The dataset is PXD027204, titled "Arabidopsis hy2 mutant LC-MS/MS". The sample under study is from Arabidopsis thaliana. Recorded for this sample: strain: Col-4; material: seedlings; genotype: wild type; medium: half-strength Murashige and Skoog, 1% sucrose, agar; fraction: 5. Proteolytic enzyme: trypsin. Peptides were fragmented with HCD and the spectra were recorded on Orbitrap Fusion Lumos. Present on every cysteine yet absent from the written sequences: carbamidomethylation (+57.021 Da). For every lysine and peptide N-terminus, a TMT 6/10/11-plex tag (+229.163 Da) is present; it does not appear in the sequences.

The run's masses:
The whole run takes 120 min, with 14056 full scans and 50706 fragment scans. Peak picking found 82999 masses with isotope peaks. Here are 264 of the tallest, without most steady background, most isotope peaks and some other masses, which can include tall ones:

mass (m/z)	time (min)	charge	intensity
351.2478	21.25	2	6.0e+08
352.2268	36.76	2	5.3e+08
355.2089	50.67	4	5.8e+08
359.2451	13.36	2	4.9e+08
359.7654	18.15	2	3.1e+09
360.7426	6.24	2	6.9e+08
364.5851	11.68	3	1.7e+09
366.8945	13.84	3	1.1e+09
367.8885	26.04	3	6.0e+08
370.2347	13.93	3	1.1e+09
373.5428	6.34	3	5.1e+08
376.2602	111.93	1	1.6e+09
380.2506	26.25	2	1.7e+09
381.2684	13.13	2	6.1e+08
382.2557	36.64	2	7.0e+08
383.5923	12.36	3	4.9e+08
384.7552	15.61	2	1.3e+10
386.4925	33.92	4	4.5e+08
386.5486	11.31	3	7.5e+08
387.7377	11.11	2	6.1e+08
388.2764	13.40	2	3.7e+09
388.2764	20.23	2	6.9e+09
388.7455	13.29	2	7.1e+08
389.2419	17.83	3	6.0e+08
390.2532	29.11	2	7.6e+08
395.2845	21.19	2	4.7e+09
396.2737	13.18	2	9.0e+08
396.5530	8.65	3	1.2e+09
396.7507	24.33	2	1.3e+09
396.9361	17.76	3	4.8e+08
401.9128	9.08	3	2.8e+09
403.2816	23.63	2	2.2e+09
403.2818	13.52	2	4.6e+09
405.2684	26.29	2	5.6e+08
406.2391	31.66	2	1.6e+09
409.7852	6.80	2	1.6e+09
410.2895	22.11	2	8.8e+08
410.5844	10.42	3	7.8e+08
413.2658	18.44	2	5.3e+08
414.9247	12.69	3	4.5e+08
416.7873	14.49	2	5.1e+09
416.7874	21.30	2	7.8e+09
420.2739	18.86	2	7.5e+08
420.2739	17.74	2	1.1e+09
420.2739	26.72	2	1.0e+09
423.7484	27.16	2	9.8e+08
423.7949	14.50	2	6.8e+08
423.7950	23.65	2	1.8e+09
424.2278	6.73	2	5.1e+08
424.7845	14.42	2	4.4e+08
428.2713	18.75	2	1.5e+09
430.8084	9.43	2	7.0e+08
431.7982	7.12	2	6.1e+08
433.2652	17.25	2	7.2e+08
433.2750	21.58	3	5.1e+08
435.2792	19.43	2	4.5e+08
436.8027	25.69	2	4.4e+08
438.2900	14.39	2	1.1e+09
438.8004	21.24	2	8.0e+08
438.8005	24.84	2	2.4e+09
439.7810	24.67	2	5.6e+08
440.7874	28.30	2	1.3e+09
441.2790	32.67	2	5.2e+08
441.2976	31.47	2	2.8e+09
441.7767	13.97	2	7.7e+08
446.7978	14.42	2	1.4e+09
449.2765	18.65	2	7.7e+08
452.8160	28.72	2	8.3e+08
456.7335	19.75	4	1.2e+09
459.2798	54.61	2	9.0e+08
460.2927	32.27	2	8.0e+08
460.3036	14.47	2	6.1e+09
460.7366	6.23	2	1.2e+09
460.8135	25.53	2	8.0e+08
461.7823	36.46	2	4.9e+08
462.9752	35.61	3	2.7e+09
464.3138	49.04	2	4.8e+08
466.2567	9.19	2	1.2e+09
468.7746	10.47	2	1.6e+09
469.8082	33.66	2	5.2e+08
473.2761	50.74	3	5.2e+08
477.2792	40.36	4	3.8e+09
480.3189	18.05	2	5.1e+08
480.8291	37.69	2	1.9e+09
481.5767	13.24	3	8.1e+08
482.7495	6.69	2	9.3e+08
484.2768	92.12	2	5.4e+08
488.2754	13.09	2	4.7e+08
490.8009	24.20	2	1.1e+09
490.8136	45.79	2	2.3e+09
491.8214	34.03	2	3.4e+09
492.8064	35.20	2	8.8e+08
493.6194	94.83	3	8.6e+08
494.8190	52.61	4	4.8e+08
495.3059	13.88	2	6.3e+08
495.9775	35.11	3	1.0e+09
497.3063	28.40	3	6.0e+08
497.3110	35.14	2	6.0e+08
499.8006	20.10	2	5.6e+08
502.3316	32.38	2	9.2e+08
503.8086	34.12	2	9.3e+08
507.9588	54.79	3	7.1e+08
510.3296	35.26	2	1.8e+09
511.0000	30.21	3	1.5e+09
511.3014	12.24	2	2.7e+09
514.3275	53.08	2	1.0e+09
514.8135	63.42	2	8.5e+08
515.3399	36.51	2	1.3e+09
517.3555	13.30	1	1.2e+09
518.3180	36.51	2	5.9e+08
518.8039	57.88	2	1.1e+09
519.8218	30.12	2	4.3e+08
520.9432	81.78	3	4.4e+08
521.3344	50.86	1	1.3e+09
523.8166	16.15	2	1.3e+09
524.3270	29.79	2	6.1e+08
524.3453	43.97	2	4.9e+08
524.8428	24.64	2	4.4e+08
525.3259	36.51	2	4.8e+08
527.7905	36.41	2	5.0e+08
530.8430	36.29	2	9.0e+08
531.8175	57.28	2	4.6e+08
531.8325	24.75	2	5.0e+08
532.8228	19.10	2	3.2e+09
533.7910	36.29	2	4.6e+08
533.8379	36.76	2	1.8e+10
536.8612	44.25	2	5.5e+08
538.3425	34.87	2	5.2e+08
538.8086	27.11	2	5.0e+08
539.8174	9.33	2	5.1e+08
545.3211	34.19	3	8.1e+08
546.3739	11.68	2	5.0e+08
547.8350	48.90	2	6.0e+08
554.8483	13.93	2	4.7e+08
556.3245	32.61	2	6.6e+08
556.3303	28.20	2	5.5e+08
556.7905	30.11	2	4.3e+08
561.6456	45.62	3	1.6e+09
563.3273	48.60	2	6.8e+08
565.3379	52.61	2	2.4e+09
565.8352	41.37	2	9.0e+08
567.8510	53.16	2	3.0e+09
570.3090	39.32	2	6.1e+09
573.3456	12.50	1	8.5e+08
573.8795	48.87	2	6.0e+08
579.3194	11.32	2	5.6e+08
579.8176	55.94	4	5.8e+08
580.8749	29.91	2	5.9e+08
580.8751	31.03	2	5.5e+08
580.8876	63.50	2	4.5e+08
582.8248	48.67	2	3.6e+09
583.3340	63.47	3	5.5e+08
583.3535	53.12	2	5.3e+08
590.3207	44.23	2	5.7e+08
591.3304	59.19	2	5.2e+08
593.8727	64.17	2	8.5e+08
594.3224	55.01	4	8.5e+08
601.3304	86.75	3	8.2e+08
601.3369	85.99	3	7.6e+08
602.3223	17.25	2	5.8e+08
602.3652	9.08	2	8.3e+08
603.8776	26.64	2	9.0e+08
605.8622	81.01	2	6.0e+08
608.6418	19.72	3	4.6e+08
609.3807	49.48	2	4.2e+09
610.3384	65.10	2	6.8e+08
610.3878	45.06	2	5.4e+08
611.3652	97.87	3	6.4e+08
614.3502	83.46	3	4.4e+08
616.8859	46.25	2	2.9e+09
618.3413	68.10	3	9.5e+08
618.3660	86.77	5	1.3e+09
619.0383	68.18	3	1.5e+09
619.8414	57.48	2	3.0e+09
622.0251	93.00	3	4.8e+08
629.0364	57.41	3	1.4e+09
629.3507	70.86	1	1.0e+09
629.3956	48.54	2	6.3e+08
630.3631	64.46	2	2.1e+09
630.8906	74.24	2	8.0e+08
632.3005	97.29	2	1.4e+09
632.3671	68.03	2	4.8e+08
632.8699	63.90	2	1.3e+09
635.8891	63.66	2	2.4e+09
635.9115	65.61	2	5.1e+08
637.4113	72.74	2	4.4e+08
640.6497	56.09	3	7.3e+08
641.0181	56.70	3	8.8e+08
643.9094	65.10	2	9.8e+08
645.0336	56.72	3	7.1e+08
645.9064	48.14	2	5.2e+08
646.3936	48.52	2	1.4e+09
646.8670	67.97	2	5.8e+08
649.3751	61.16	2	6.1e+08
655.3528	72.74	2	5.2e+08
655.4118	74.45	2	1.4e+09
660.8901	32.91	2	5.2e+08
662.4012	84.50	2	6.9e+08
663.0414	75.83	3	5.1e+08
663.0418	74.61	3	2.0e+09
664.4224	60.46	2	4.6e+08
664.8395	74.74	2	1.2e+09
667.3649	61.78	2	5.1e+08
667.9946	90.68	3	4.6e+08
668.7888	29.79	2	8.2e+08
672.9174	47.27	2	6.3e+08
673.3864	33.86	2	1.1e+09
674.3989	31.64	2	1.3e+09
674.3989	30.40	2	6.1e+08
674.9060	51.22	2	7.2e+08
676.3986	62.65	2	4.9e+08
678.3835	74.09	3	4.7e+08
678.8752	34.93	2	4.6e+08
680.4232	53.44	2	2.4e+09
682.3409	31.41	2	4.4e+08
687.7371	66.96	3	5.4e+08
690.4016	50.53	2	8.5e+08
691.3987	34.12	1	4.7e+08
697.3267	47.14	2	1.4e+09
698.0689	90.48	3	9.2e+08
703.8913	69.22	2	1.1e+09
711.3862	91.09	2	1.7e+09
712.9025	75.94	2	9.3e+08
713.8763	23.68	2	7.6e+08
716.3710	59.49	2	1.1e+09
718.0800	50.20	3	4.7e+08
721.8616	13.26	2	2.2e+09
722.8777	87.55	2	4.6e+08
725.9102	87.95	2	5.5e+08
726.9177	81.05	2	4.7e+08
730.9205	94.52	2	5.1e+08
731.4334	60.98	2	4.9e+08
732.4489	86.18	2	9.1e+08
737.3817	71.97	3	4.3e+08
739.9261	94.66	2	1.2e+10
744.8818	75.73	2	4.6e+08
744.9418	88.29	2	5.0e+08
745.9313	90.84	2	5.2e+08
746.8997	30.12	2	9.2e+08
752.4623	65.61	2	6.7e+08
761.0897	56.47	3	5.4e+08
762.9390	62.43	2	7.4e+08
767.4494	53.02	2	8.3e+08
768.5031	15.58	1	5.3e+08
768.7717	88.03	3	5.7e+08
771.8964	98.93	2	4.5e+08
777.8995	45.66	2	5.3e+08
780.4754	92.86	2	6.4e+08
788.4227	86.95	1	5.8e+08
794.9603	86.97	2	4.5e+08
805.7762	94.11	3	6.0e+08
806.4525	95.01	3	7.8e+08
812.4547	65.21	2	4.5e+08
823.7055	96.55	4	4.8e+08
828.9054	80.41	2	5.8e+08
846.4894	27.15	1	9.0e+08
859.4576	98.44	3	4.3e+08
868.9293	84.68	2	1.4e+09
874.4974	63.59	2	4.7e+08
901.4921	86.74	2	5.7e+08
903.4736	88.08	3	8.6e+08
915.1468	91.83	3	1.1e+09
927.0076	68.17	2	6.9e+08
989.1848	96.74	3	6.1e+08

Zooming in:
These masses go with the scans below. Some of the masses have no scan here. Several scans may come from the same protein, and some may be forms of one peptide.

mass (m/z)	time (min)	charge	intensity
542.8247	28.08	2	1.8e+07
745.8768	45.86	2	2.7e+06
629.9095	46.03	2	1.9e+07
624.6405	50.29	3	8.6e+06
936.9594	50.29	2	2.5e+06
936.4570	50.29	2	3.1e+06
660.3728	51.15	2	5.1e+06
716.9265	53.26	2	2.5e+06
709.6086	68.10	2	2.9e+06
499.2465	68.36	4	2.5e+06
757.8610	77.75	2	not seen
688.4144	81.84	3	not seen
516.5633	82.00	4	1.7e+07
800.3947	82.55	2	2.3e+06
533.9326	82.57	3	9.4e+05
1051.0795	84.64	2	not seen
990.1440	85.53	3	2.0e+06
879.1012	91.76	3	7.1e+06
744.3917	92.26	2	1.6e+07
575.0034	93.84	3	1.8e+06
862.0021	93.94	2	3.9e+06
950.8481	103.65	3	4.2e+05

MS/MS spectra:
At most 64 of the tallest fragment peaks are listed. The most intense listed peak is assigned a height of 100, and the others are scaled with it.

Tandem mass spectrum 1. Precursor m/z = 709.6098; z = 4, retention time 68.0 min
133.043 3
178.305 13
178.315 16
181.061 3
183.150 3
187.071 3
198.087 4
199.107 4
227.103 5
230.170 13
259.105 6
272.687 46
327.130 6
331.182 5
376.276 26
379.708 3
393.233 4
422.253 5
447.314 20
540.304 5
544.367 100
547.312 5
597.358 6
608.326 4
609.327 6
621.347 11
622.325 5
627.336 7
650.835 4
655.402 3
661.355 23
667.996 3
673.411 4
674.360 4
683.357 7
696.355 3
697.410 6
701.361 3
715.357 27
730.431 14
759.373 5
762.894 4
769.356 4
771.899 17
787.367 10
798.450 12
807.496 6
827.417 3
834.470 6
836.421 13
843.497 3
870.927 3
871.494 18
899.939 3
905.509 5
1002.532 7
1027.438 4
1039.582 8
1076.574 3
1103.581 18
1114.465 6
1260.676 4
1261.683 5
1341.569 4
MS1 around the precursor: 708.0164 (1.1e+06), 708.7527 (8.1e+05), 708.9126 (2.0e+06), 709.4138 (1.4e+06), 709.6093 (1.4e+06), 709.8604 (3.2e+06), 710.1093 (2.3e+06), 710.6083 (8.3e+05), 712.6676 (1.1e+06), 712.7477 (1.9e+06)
Proposed sequence: unidentified

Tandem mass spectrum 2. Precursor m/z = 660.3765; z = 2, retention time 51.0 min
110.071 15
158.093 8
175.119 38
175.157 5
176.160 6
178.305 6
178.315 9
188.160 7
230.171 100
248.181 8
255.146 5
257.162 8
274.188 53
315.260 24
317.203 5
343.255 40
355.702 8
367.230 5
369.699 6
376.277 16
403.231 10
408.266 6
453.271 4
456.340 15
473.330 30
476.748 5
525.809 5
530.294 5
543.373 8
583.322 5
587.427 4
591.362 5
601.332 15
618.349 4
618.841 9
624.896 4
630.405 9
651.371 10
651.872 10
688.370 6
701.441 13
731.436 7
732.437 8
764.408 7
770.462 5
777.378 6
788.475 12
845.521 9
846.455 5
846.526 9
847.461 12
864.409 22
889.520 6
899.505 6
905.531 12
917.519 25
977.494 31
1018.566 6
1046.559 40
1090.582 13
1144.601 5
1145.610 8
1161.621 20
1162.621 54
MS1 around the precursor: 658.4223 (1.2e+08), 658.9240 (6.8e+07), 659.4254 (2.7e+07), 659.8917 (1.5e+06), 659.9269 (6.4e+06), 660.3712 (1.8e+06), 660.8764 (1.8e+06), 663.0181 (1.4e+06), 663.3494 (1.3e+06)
Proposed sequence: LLSSASEEVR
Chance of being right: 99%
Lower-ranked matches: none close
Protein: Importin subunit alpha-6 (IMPA6, Q9FWY7)
Marked peaks:
158.093	y1-NH3
175.119	y1
230.171	cleaved tag
257.162	y2-NH3
274.188	y2
315.260	a1
343.255	b1
403.231	y3
456.340	b2
543.373	b3
630.405	b4
651.371	precursor-H2O(2+)
651.872	precursor-H2O(2+) 13C
701.441	b5
770.462	b6-H2O
777.378	y7
788.475	b6
864.409	y8
889.520	a7
899.505	b7-H2O
917.519	b7
977.494	y9
1018.566	a8
1046.559	b8

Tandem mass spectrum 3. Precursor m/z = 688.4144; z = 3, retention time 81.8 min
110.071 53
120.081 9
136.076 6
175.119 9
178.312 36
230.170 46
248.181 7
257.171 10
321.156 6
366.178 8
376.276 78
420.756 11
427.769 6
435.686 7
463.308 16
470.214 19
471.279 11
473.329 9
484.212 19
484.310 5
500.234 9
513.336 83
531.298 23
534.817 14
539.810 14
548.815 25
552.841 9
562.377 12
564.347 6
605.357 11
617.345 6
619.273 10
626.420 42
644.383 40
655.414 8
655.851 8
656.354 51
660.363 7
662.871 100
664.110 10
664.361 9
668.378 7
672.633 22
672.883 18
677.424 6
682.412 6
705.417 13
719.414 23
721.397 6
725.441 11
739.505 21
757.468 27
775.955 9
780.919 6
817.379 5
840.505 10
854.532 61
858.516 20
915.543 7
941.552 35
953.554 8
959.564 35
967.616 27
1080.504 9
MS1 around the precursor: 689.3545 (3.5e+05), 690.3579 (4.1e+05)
Proposed sequence: ATEIITTHIDILHK
Chance of being right: 99%
Lower-ranked matches: none close
Protein: ATP-dependent zinc metalloprotease FTSH 1, chloroplastic (FTSH1, Q39102)
Marked peaks:
110.071	Imm-H
230.170	cleaved tag
257.171	y2(2+)
366.178	internal HID
376.276	y1
427.769	y5(2+)
484.310	y6(2+)
513.336	y2
531.298	b3
539.810	b8-H2O(2+)
548.815	b8(2+)
552.841	y7(2+)
605.357	b9(2+)
626.420	y3
644.383	b4
662.871	b10(2+)
682.412	precursor-H2O(3+)
719.414	b11(2+)
739.505	y4
757.468	b5
775.955	b12(2+)
840.505	b6-H2O
854.532	y5
858.516	b6
941.552	b7-H2O
959.564	b7
967.616	y6

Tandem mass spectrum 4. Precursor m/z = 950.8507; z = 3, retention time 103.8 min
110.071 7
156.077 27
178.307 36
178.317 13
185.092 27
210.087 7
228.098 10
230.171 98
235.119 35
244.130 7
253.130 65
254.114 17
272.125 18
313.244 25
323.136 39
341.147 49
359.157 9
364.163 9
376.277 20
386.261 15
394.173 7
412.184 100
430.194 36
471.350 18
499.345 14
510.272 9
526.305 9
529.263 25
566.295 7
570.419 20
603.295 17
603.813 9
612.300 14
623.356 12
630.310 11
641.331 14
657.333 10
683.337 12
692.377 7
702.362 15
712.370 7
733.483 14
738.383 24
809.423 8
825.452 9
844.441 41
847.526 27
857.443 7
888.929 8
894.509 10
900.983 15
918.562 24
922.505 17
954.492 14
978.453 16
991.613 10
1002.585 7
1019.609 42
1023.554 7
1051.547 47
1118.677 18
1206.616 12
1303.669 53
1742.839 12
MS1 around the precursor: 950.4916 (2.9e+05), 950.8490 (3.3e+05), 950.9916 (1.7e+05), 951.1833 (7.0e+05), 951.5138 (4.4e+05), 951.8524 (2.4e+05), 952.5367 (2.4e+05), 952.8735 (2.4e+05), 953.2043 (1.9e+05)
Proposed sequence: not identified

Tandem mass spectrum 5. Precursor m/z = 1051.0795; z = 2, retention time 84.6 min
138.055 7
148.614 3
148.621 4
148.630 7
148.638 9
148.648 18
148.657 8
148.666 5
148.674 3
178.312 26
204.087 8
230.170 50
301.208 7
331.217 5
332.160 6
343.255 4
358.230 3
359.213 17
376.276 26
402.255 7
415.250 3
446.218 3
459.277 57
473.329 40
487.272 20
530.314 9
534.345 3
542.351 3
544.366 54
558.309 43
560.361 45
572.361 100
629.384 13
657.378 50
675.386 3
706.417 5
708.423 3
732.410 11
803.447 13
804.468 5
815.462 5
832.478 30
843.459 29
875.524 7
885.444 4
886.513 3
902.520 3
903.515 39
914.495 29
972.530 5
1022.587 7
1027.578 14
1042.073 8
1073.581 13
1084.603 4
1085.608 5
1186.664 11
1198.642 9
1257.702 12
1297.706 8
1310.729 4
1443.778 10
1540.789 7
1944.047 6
Proposed sequence: EQAVWALGNVAGDSPK as its M+1 isotope
Chance of being right: 99%
Lower-ranked matches: none close
Protein: Importin subunit alpha-6 (IMPA6, Q9FWY7) (or a close relative)
Marked peaks:
230.170	cleaved tag
331.217	a1
359.213	b1
376.276	y1
459.277	a2
473.329	y2
487.272	b2
530.314	a3
542.351	y3-H2O
558.309	b3
560.361	y3
629.384	a4
657.378	b4
675.386	y4
732.410	y5
803.447	y6
815.462	a5
843.459	b5
902.520	y7
914.495	b6
1027.578	b7
1042.073	precursor-NH3(2+)
1073.581	y9
1084.603	b8
1085.608	b8 13C
1186.664	y10
1198.642	b9
1257.702	y11
1297.706	b10
1443.778	y12
1540.789	b13

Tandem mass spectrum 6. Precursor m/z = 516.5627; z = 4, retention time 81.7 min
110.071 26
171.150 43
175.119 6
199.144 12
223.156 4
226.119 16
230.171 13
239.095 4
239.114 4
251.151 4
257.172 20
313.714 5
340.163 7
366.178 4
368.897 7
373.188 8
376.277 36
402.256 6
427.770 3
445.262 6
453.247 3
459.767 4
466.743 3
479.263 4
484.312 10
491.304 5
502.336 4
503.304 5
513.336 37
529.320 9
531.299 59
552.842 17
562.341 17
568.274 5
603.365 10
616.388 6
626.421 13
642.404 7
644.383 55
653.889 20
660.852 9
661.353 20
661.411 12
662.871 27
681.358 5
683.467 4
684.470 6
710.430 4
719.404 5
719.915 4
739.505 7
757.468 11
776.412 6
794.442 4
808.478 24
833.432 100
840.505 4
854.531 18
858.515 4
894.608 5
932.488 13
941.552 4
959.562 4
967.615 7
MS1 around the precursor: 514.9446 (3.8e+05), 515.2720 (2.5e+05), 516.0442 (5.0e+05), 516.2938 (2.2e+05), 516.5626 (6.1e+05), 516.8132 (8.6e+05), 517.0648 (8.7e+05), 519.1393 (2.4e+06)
The same neutral mass as scan 3, at another charge and at about the same time. The peaks in common include scan 3's y2(2+), y3, y4, y5, y5(2+), y6, y6(2+) and y7(2+).
Proposed sequence: ATEIITTHIDILHK
Chance of being right: 99%
Lower-ranked matches: none close
Protein: ATP-dependent zinc metalloprotease FTSH 1, chloroplastic (FTSH1, Q39102)
Marked peaks:
110.071	Imm-H
223.156	internal HI-CO
230.171	cleaved tag
239.114	internal TH
251.151	internal HI
257.172	y2(2+)
313.714	y3(2+)
340.163	internal TTH
366.178	internal HID
368.897	y7(3+)
376.277	y1
402.256	b2
427.770	y5(2+)
453.247	internal ITTH
479.263	internal HIDI
484.312	y6(2+)
503.304	a3
513.336	y2
531.299	b3
552.842	y7(2+)
603.365	y8(2+)
616.388	a4
626.421	y3
644.383	b4
653.889	y9(2+)
662.871	b10(2+)
710.430	y10(2+)
739.505	y4
757.468	b5
840.505	b6-H2O
854.531	y5
858.515	b6
941.552	b7-H2O
959.562	b7
967.615	y6

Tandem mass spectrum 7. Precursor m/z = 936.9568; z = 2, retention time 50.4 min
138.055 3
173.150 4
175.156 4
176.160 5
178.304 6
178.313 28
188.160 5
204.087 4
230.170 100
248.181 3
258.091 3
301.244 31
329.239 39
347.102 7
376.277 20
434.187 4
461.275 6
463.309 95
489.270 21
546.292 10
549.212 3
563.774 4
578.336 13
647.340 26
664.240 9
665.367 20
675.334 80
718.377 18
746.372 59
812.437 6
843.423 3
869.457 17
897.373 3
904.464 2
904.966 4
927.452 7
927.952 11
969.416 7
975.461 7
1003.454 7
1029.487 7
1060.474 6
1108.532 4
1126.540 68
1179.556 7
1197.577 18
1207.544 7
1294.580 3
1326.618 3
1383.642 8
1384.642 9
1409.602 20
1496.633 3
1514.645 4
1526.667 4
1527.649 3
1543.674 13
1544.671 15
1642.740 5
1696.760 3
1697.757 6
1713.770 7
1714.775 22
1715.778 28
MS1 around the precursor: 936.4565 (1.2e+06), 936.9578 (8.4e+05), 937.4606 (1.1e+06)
Proposed sequence: VCGEAPCGFSDSK as its M+1 isotope
Chance of being right: 99%
Lower-ranked matches: none close
Protein: Metal tolerance protein 1 (MTP1, Q9ZT63)
Marked peaks:
230.170	cleaved tag
258.091	internal PC
301.244	a1
329.239	b1
347.102	internal CGE
376.277	y1
461.275	a2
463.309	y2
489.270	b2
546.292	b3
549.212	internal PCGFS
563.774	y8(2+)
578.336	y3
647.340	a4
664.240	internal PCGFSD
665.367	y4
675.334	b4
718.377	a5
746.372	b5
812.437	y5
843.423	b6
869.457	y6
927.452	precursor-H2O(2+)
927.952	precursor-H2O(2+) 13C
975.461	a7
1003.454	b7
1029.487	y7
1060.474	b8
1108.532	y8-H2O
1126.540	y8
1179.556	a9
1197.577	y9
1207.544	b9
1294.580	b10
1326.618	y10
1383.642	y11
1384.642	y11 13C
1409.602	b11
1496.633	b12
1543.674	y12
1544.671	y12 13C

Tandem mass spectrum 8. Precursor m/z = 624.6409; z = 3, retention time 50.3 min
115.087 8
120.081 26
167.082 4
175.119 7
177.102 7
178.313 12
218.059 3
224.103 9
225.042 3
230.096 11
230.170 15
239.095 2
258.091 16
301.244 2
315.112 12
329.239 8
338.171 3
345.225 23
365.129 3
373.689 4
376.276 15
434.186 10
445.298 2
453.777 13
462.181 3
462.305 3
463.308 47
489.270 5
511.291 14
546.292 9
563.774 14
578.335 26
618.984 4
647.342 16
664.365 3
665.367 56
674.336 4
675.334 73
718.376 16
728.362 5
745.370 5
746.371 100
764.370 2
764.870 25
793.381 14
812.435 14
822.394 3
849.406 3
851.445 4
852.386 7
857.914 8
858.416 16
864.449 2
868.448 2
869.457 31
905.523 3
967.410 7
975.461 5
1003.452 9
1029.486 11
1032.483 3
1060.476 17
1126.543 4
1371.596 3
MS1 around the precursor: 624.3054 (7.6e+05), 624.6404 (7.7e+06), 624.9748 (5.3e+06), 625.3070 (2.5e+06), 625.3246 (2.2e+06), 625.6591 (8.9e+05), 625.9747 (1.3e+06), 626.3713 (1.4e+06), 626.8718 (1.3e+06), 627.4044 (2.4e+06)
Proposed sequence: VCGEAPCGFSDSK
Chance of being right: 99%
Lower-ranked matches: none close
Protein: Metal tolerance protein 1 (MTP1, Q9ZT63)
Marked peaks:
120.081	Imm-F
218.059	internal CG
230.096	internal PC-CO
230.170	cleaved tag
258.091	internal PC
301.244	a1
315.112	internal PCG
329.239	b1
365.129	internal CGF
376.276	y1
445.298	y2-H2O
462.181	internal PCGF
463.308	y2
489.270	b2
546.292	b3
563.774	y8(2+)
578.335	y3
647.342	a4
665.367	y4
675.334	b4
718.376	a5
728.362	b5-H2O
746.371	b5
812.435	y5
851.445	y6-H2O
869.457	y6
975.461	a7
1003.452	b7
1029.486	y7
1032.483	a8
1060.476	b8
1126.543	y8

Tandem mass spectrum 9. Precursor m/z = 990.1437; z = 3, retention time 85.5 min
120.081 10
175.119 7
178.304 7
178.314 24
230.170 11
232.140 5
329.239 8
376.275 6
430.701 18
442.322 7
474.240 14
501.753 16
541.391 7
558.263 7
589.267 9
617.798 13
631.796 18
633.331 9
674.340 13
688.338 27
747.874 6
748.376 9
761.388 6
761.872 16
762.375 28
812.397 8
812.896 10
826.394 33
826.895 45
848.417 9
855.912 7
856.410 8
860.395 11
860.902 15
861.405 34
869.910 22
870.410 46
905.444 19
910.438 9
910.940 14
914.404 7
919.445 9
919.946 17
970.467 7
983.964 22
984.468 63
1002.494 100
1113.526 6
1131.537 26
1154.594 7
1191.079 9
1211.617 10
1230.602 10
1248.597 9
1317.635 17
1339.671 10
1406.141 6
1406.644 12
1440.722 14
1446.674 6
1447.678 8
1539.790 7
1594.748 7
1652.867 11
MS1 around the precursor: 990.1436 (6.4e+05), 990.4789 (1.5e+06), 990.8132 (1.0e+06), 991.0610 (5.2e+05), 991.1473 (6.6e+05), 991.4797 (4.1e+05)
Proposed sequence: EDDRDAPSFLFESVEPGSQSSNIGR
Chance of being right: 99%
Lower-ranked matches: none close
Protein: Anthranilate synthase alpha subunit 2, chloroplastic (ASA2, P32069)
Marked peaks:
120.081	Imm-F
175.119	y1
230.170	cleaved tag
232.140	y2
430.701	b5(2+)
474.240	b2
501.753	y10(2+)
558.263	b8(2+)
589.267	b3
631.796	b9(2+)
633.331	y6
688.338	b10(2+)
761.388	y7
761.872	b11(2+)
762.375	b11(2+) 13C
826.394	b12(2+)
826.895	b12(2+) 13C
848.417	y8
860.395	b5
860.902	b13-H2O(2+)
869.910	b13(2+)
905.444	y9
910.438	b14-H2O(2+)
910.940	b14-H2O(2+) 13C
914.404	b6-NH3
919.445	b14(2+)
919.946	b14(2+) 13C
983.964	b15(2+)
984.468	precursor-NH3(3+)
1002.494	y10
1113.526	y11-H2O
1131.537	y11
1230.602	y12
1317.635	y13
1446.674	y14
1447.678	y14 13C

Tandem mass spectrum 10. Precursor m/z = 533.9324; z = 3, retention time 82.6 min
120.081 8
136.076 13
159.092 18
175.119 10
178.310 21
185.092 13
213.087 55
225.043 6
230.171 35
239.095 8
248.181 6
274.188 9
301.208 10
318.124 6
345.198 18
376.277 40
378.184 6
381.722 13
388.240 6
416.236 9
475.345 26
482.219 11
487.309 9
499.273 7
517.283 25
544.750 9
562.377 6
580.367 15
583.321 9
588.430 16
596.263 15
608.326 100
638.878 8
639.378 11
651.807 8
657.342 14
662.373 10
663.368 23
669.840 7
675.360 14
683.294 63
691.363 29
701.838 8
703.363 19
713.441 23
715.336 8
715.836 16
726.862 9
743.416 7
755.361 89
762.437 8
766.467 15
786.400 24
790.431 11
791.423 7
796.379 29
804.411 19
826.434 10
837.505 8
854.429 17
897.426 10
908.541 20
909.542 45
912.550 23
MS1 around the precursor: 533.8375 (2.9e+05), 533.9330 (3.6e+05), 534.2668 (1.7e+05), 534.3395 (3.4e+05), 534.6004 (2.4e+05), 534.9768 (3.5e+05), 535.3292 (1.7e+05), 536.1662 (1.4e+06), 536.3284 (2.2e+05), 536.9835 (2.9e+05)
Proposed sequence: N[Deamidated]ATWTLSNFCR
Chance of being right: 99%
Lower-ranked matches: none close
Protein: Importin subunit alpha-6 (IMPA6, Q9FWY7) (or a close relative)
Marked peaks:
120.081	Imm-F
159.092	Imm-W
175.119	y1
230.171	cleaved tag
318.124	y2-NH3
345.198	b1
388.240	a2
416.236	b2
482.219	y3
499.273	b3-H2O
517.283	b3
596.263	y4
683.294	y5
703.363	b4
786.400	b5-H2O
796.379	y6
804.411	b5
897.426	y7

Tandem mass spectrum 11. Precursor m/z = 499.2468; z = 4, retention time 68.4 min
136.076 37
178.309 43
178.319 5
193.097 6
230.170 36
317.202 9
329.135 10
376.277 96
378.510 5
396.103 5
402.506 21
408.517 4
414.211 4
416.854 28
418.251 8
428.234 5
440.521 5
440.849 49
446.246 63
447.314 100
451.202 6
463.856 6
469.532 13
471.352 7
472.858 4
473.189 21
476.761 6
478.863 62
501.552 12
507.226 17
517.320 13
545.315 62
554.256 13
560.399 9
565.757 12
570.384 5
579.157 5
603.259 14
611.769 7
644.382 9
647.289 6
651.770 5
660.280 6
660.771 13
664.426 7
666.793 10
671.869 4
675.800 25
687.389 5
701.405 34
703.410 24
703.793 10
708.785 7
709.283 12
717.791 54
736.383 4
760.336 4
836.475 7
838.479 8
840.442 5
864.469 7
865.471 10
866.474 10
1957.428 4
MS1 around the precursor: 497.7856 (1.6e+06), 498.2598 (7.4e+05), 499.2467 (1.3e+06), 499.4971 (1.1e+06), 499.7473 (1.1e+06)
Proposed sequence: unknown

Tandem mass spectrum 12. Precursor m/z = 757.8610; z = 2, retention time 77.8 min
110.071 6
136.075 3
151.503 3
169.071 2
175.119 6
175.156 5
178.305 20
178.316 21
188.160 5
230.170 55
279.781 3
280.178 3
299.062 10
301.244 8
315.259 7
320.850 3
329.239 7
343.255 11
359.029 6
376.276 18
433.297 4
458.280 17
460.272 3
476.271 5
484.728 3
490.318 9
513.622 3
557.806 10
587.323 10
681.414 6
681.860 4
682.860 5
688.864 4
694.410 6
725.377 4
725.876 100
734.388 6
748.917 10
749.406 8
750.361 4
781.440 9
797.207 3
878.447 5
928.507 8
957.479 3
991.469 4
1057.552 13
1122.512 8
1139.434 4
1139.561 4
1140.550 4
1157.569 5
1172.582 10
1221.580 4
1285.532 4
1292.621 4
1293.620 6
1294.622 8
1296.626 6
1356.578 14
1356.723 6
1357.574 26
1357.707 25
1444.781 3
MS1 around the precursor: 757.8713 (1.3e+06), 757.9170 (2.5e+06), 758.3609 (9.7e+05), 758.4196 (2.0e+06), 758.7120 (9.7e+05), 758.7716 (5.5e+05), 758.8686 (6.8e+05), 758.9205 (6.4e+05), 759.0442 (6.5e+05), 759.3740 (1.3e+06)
Proposed sequence: no confident match
A peptide near this m/z would explain some peaks: IDEFSGFNK, charge 2, m/z 757.92; its peaks: y1 376.276, b2 458.280, y2 490.318, b3 587.323, y4 694.410, b4 734.388, y5 781.440, b6 878.447, y6 928.507, y7 1057.552, b8 1139.561, y8 1172.582

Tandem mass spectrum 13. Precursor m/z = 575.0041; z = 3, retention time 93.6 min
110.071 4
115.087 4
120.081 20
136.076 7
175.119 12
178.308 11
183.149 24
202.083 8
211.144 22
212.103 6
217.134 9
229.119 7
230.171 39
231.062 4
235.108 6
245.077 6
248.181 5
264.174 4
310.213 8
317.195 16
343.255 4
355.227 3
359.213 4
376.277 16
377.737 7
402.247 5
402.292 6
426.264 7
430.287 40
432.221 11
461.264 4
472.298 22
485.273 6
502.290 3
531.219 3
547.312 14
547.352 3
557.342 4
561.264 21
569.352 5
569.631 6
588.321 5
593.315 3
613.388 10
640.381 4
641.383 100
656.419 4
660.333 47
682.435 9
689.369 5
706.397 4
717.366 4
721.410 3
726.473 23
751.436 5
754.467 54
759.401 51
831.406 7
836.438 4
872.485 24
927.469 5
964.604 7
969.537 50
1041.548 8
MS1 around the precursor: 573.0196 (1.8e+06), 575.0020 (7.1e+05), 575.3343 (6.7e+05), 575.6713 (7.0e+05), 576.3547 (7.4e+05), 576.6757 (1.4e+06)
Proposed sequence: SLPNLPLVVEDAAR
Chance of being right: 99%
Lower-ranked matches: none close
Protein: Aspartate--tRNA ligase 1, cytoplasmic (At4g26870, Q8H104)
Marked peaks:
175.119	y1
183.149	internal LP-CO
211.144	internal LP
212.103	internal PN
229.119	internal VE
230.171	cleaved tag
245.077	internal ED
310.213	internal PLV
317.195	y3
402.292	a2
430.287	b2
432.221	y4
485.273	y9(2+)
561.264	y5
613.388	a4
641.383	b4
660.333	y6
726.473	a5
754.467	b5
759.401	y7
872.485	y8
964.604	b7
969.537	y9

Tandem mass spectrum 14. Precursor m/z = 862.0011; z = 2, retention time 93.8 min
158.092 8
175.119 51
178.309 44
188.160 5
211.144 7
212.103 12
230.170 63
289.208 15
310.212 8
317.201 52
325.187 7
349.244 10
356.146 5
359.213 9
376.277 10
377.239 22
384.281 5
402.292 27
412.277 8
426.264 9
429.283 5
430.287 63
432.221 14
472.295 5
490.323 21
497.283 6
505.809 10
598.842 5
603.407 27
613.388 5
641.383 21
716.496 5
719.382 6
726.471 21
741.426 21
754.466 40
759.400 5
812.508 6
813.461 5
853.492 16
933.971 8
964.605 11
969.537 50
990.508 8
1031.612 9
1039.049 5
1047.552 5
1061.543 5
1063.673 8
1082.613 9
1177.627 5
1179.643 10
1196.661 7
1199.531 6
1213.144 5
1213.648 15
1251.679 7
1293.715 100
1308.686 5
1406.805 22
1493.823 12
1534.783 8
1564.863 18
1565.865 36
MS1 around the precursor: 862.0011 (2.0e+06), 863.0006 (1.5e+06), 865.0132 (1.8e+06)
The same neutral mass as scan 13, at another charge and at about the same time. Recurring here: that scan's b2, b4, b5, b7, y1, y4, y7 and y9.
Proposed sequence: SLPNLPLVVEDAAR
Chance of being right: 99%
Lower-ranked matches: none close
Protein: Aspartate--tRNA ligase 1, cytoplasmic (At4g26870, Q8H104)
Marked peaks:
158.092	y1-NH3
175.119	y1
211.144	internal LP
212.103	internal PN
230.170	cleaved tag
289.208	a1
310.212	internal PLV
317.201	b1
325.187	internal LPN
402.292	a2
412.277	b2-H2O
430.287	b2
432.221	y4
613.388	a4
641.383	b4
726.471	a5
754.466	b5
759.400	y7
853.492	precursor-NH3(2+)
964.605	b7
969.537	y9
1063.673	b8
1082.613	y10
1179.643	y11-NH3
1196.661	y11
1293.715	y12
1406.805	b11

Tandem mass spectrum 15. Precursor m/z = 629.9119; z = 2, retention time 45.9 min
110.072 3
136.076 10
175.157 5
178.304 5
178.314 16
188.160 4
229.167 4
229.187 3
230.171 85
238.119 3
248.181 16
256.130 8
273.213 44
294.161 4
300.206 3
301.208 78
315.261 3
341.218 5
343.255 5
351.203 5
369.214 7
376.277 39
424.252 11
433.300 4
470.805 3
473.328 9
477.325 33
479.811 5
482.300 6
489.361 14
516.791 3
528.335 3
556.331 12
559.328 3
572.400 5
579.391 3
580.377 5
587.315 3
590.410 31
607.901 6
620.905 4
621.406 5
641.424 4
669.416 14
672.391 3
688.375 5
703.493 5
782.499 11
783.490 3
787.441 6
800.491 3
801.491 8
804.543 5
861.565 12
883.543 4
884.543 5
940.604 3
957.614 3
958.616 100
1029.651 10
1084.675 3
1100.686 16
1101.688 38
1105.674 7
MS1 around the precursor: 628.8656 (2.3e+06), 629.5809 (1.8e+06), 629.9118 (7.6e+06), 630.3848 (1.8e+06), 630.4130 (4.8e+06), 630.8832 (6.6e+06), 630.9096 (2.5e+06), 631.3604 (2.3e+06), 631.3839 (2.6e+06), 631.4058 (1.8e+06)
Proposed sequence: APGTIITK
Chance of being right: 99%
Lower-ranked matches: none close
Protein: Aspartokinase 1, chloroplastic (AK1, Q9LYU8)
Marked peaks:
230.171	cleaved tag
238.119	internal PGT-H2O
256.130	internal PGT
273.213	a1
301.208	b1
369.214	internal PGTI
376.277	y1
470.805	y7-H2O(2+)
477.325	y2
479.811	y7(2+)
482.300	internal PGTII
528.335	a4
556.331	b4
572.400	y3-H2O
590.410	y3
620.905	precursor-H2O(2+)
621.406	precursor-H2O(2+) 13C
641.424	a5
669.416	b5
703.493	y4
782.499	b6
804.543	y5
861.565	y6
883.543	b7
940.604	y7-H2O
958.616	y7

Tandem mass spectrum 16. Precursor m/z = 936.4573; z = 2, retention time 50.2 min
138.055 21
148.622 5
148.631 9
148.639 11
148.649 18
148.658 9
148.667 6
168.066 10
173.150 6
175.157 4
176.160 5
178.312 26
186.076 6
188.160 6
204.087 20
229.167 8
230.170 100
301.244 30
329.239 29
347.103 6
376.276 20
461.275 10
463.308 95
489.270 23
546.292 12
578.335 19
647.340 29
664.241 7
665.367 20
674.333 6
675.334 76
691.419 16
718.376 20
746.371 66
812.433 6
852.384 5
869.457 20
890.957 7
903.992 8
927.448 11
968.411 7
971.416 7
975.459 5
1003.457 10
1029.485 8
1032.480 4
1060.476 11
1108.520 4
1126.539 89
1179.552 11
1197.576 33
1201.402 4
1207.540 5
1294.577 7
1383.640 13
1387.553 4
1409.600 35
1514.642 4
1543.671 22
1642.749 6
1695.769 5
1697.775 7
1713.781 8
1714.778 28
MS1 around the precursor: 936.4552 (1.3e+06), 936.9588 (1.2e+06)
The same neutral mass as scan 8, in a different charge state and at about the same time. Recurring here: scan 8's y1, y2, y3, y4, y5, y6, y7 and y8.
Proposed sequence: VCGEAPCGFSDSK
Chance of being right: 99%
Lower-ranked matches: none close
Protein: Metal tolerance protein 1 (MTP1, Q9ZT63)
Marked peaks:
230.170	cleaved tag
301.244	a1
329.239	b1
347.103	internal CGE
376.276	y1
461.275	a2
463.308	y2
489.270	b2
546.292	b3
578.335	y3
647.340	a4
664.241	internal PCGFSD
665.367	y4
675.334	b4
718.376	a5
746.371	b5
812.433	y5
869.457	y6
927.448	precursor-H2O(2+)
975.459	a7
1003.457	b7
1029.485	y7
1032.480	a8
1060.476	b8
1126.539	y8
1179.552	a9
1197.576	y9
1207.540	b9
1294.577	b10
1383.640	y11
1409.600	b11
1543.671	y12

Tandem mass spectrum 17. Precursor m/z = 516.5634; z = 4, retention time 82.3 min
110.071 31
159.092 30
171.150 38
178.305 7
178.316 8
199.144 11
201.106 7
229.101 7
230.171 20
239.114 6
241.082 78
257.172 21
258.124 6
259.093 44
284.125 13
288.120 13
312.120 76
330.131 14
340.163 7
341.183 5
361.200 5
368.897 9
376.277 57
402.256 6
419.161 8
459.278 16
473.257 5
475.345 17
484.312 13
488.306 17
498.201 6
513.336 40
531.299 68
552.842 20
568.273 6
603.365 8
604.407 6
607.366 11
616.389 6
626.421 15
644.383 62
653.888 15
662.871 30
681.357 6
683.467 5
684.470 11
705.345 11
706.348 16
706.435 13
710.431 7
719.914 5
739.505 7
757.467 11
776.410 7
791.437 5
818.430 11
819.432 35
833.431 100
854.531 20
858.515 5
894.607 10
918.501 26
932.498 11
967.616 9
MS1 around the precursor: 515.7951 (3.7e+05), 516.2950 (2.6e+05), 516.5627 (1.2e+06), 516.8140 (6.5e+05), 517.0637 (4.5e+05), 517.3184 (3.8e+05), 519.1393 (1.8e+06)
The same precursor as scan 6. The peaks in common include that scan's y5, y6, y6(2+), y7(2+), y7(3+), y8(2+), y9(2+) and y10(2+).
Proposed sequence: ATEIITTHIDILHK
Chance of being right: 99%
Lower-ranked matches: none close
Protein: ATP-dependent zinc metalloprotease FTSH 1, chloroplastic (FTSH1, Q39102)
Marked peaks:
110.071	Imm-H
230.171	cleaved tag
257.172	y2(2+)
340.163	internal TTH
368.897	y7(3+)
376.277	y1
402.256	b2
484.312	y6(2+)
513.336	y2
531.299	b3
552.842	y7(2+)
603.365	y8(2+)
616.389	a4
626.421	y3
644.383	b4
653.888	y9(2+)
662.871	b10(2+)
710.431	y10(2+)
739.505	y4
757.467	b5
854.531	y5
858.515	b6
967.616	y6

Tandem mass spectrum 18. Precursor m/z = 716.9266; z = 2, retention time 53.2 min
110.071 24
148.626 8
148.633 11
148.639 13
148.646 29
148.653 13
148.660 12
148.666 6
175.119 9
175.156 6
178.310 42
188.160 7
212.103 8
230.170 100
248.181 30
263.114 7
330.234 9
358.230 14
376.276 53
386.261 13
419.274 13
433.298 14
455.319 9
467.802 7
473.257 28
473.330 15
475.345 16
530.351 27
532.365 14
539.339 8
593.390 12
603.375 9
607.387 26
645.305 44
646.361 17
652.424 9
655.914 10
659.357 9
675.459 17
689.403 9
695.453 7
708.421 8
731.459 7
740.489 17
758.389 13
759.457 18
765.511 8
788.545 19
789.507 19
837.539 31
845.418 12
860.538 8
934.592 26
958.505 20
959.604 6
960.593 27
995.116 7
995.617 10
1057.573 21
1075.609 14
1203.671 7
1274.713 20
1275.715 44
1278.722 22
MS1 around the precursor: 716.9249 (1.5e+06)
Proposed sequence: QDGDISLVK
Chance of being right: 99%
Lower-ranked matches: none close
Protein: GOST seven transmembrane domain-containing protein (AN1_LOCUS7152, A0A654ESC3)
Marked peaks:
230.170	cleaved tag
330.234	a1
358.230	b1
376.276	y1
386.261	y5-NH3(2+)
473.257	b2
475.345	y2
645.305	b4
675.459	y4
758.389	b5
788.545	y5
845.418	b6
958.505	b7
960.593	y7
1057.573	b8

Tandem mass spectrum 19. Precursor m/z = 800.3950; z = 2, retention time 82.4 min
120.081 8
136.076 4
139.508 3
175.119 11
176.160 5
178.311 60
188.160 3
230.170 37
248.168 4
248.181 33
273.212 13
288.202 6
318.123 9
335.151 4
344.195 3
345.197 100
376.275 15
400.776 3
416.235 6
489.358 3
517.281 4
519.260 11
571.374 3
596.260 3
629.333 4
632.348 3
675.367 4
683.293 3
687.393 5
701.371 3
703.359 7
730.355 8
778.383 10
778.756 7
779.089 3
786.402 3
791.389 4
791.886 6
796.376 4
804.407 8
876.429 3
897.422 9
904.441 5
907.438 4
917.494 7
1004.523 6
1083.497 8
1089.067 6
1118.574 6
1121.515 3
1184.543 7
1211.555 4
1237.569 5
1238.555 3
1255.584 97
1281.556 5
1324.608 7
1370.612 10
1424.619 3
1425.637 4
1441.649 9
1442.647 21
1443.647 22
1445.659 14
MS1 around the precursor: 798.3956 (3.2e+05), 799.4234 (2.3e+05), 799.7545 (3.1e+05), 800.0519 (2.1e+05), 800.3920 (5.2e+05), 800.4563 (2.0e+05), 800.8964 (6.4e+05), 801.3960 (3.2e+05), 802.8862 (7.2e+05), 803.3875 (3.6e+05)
Same neutral mass as scan 10, in a different charge state and at about the same time. The peaks in common include that scan's b3, b4, b5, y1, y4, y5, y6 and y7.
Proposed sequence: N[Deamidated]ATWTLSNFCR
Chance of being right: 99%
Lower-ranked matches: none close
Protein: Importin subunit alpha-6 (IMPA6, Q9FWY7) (or a close relative)
Marked peaks:
120.081	Imm-F
175.119	y1
230.170	cleaved tag
318.123	y2-NH3
335.151	y2
345.197	b1
416.235	b2
517.281	b3
596.260	y4
675.367	a4
683.293	y5
703.359	b4
786.402	b5-H2O
791.389	precursor-H2O(2+)
791.886	precursor-NH3(2+)
796.376	y6
804.407	b5
897.422	y7
917.494	b6
1004.523	b7
1083.497	y8
1118.574	b8
1184.543	y9
1237.569	y10-H2O
1238.555	y10-NH3
1255.584	y10

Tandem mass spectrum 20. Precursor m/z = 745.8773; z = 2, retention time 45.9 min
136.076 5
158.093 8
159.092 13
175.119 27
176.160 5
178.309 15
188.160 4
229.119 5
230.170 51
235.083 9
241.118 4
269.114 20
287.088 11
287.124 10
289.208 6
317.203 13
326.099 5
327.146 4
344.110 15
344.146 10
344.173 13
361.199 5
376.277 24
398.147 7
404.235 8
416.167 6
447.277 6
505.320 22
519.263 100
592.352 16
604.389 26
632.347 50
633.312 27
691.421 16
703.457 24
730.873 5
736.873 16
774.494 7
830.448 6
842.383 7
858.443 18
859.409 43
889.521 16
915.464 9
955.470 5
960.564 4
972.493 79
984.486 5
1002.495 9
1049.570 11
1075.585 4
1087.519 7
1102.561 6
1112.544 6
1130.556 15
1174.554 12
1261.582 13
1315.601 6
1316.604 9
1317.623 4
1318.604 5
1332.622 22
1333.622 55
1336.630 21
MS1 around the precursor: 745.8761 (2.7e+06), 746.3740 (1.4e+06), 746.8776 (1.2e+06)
Proposed sequence: SSDLPEGSQWR
Chance of being right: 99%
Lower-ranked matches: none close
Protein: ATP-dependent zinc metalloprotease FTSH 1, chloroplastic (FTSH1, Q39102)
Marked peaks:
158.093	y1-NH3
159.092	Imm-W
175.119	y1
229.119	internal DL
230.170	cleaved tag
289.208	a1
317.203	b1
344.173	y2-NH3
361.199	y2
404.235	b2
519.263	b3
632.347	b4
633.312	y5
736.873	precursor-H2O(2+)
830.448	a6
842.383	y7-NH3
858.443	b6
859.409	y7
915.464	b7
955.470	y8-NH3
972.493	y8
984.486	b8-H2O
1002.495	b8
1087.519	y9
1102.561	a9
1112.544	b9-H2O
1130.556	b9
1174.554	y10

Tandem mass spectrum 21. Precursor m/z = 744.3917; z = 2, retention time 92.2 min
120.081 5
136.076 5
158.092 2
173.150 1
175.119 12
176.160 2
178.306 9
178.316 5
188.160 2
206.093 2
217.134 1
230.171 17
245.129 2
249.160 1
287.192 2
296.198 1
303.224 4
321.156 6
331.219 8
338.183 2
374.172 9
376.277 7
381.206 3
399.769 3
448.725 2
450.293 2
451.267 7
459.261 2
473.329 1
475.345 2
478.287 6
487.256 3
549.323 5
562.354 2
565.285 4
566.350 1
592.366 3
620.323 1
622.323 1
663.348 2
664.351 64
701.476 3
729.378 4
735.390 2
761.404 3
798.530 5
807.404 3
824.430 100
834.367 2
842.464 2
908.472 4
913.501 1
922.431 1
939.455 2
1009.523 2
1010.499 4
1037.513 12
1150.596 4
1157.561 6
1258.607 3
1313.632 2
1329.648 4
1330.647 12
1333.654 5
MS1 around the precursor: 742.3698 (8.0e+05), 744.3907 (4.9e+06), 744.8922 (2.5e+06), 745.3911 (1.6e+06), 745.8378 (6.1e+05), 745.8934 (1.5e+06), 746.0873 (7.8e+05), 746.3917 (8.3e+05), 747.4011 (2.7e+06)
Proposed sequence: TFADPFEIYR
Chance of being right: 99%
Lower-ranked matches: none close
Protein: Anthranilate synthase alpha subunit 2, chloroplastic (ASA2, P32069)
Marked peaks:
120.081	Imm-F
136.076	Imm-Y
158.092	y1-NH3
175.119	y1
217.134	internal PF-CO
230.171	cleaved tag
245.129	internal PF
303.224	a1
321.156	y2-NH3
331.219	b1
338.183	y2
374.172	internal PFE
450.293	a2
451.267	y3
478.287	b2
487.256	internal PFEI
549.323	b3
664.351	b4
735.390	precursor-H2O(2+)
761.404	b5
807.404	y6-NH3
824.430	y6
908.472	b6
922.431	y7-NH3
939.455	y7
1009.523	a7
1010.499	y8
1037.513	b7
1150.596	b8
1157.561	y9

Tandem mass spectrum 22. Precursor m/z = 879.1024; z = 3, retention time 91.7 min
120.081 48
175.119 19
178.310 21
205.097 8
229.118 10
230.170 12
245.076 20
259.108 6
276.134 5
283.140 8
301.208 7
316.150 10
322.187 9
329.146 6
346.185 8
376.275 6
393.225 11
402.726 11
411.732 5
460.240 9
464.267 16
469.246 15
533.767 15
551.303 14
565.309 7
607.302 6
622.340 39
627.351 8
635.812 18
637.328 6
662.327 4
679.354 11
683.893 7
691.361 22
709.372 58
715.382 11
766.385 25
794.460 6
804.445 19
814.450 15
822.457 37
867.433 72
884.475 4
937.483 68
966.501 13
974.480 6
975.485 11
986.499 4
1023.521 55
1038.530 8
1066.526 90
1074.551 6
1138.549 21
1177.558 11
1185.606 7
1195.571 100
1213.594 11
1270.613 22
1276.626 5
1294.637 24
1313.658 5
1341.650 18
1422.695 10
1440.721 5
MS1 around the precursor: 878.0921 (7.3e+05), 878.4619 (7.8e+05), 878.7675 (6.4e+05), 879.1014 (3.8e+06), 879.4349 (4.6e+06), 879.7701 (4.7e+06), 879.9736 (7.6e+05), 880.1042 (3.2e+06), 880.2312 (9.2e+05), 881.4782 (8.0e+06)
Proposed sequence: AYSASLDEFGAVGDGVTSNTAAFR
Chance of being right: 99%
Lower-ranked matches: none close
Protein: Polygalacturonase (At4g23500, A0A5S9XVT1)
Marked peaks:
120.081	Imm-F
175.119	y1
205.097	internal FG
229.118	internal LD
230.170	cleaved tag
245.076	internal DE
276.134	internal FGA
301.208	b1
316.150	internal SLD
322.187	y2
329.146	internal VGDG
393.225	y3
464.267	b2
551.303	b3
565.309	y5
622.340	b4
662.327	y6-NH3
679.354	y6
691.361	b5-H2O
709.372	b5
766.385	y7
794.460	a6
804.445	b6-H2O
822.457	b6
867.433	y8
937.483	b7
966.501	y9
1023.521	y10
1038.530	a8
1066.526	b8
1138.549	y11
1177.558	y12-H2O
1185.606	a9
1195.571	y12
1213.594	b9
1270.613	b10
1276.626	y13-H2O
1294.637	y13
1313.658	a11
1341.650	b11
1422.695	y15
1440.721	b12

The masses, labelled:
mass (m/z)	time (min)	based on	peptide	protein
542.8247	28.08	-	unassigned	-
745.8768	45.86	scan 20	SSDLPEGSQWR	FTSH1
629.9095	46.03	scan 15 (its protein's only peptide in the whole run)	APGTIITK	AK1 (rests on one peptide)
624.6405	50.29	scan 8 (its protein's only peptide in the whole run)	VCGEAPCGFSDSK	MTP1 (rests on one peptide)
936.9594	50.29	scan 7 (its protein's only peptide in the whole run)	VCGEAPCGFSDSK as its M+1 isotope	MTP1 (rests on one peptide)
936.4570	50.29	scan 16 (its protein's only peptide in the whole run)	VCGEAPCGFSDSK	MTP1 (rests on one peptide)
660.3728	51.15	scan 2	LLSSASEEVR	IMPA6
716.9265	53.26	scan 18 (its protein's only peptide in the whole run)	QDGDISLVK	GOST seven transmembrane domain-containing protein (A0A654ESC3) (rests on one peptide)
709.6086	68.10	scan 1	unassigned	-
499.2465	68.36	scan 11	unassigned	-
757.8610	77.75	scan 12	unassigned	-
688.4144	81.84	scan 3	ATEIITTHIDILHK	FTSH1
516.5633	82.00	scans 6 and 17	ATEIITTHIDILHK	FTSH1
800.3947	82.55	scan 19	N[Deamidated]ATWTLSNFCR	IMPA6 (or a close relative)
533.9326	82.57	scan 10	N[Deamidated]ATWTLSNFCR	IMPA6 (or a close relative)
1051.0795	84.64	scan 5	EQAVWALGNVAGDSPK as its M+1 isotope	IMPA6 (or a close relative)
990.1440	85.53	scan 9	EDDRDAPSFLFESVEPGSQSSNIGR	ASA2
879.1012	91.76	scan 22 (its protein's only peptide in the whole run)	AYSASLDEFGAVGDGVTSNTAAFR	Polygalacturonase (A0A5S9XVT1) (rests on one peptide)
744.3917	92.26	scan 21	TFADPFEIYR	ASA2
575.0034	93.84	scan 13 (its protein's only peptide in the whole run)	SLPNLPLVVEDAAR	At4g26870 (rests on one peptide)
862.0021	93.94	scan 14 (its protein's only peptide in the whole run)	SLPNLPLVVEDAAR	At4g26870 (rests on one peptide)
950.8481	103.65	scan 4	unassigned	-

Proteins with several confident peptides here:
- Scans 2, 5, 10 and 19: 3 peptides of Importin subunit alpha-6 (IMPA6, Q9FWY7). These scans cover residues 170-195 and 224-234 of its 538 residues. 2 of the peptides could also come from a close relative.
- Scans 3, 6, 17 and 20: 2 peptides of ATP-dependent zinc metalloprotease FTSH 1, chloroplastic (FTSH1, Q39102). These scans cover residues 125-135 and 673-686 of its 716 residues.
- Scans 9 and 21: 2 peptides of Anthranilate synthase alpha subunit 2, chloroplastic (ASA2, P32069). These scans cover residues 118-142 and 351-360 of its 621 residues.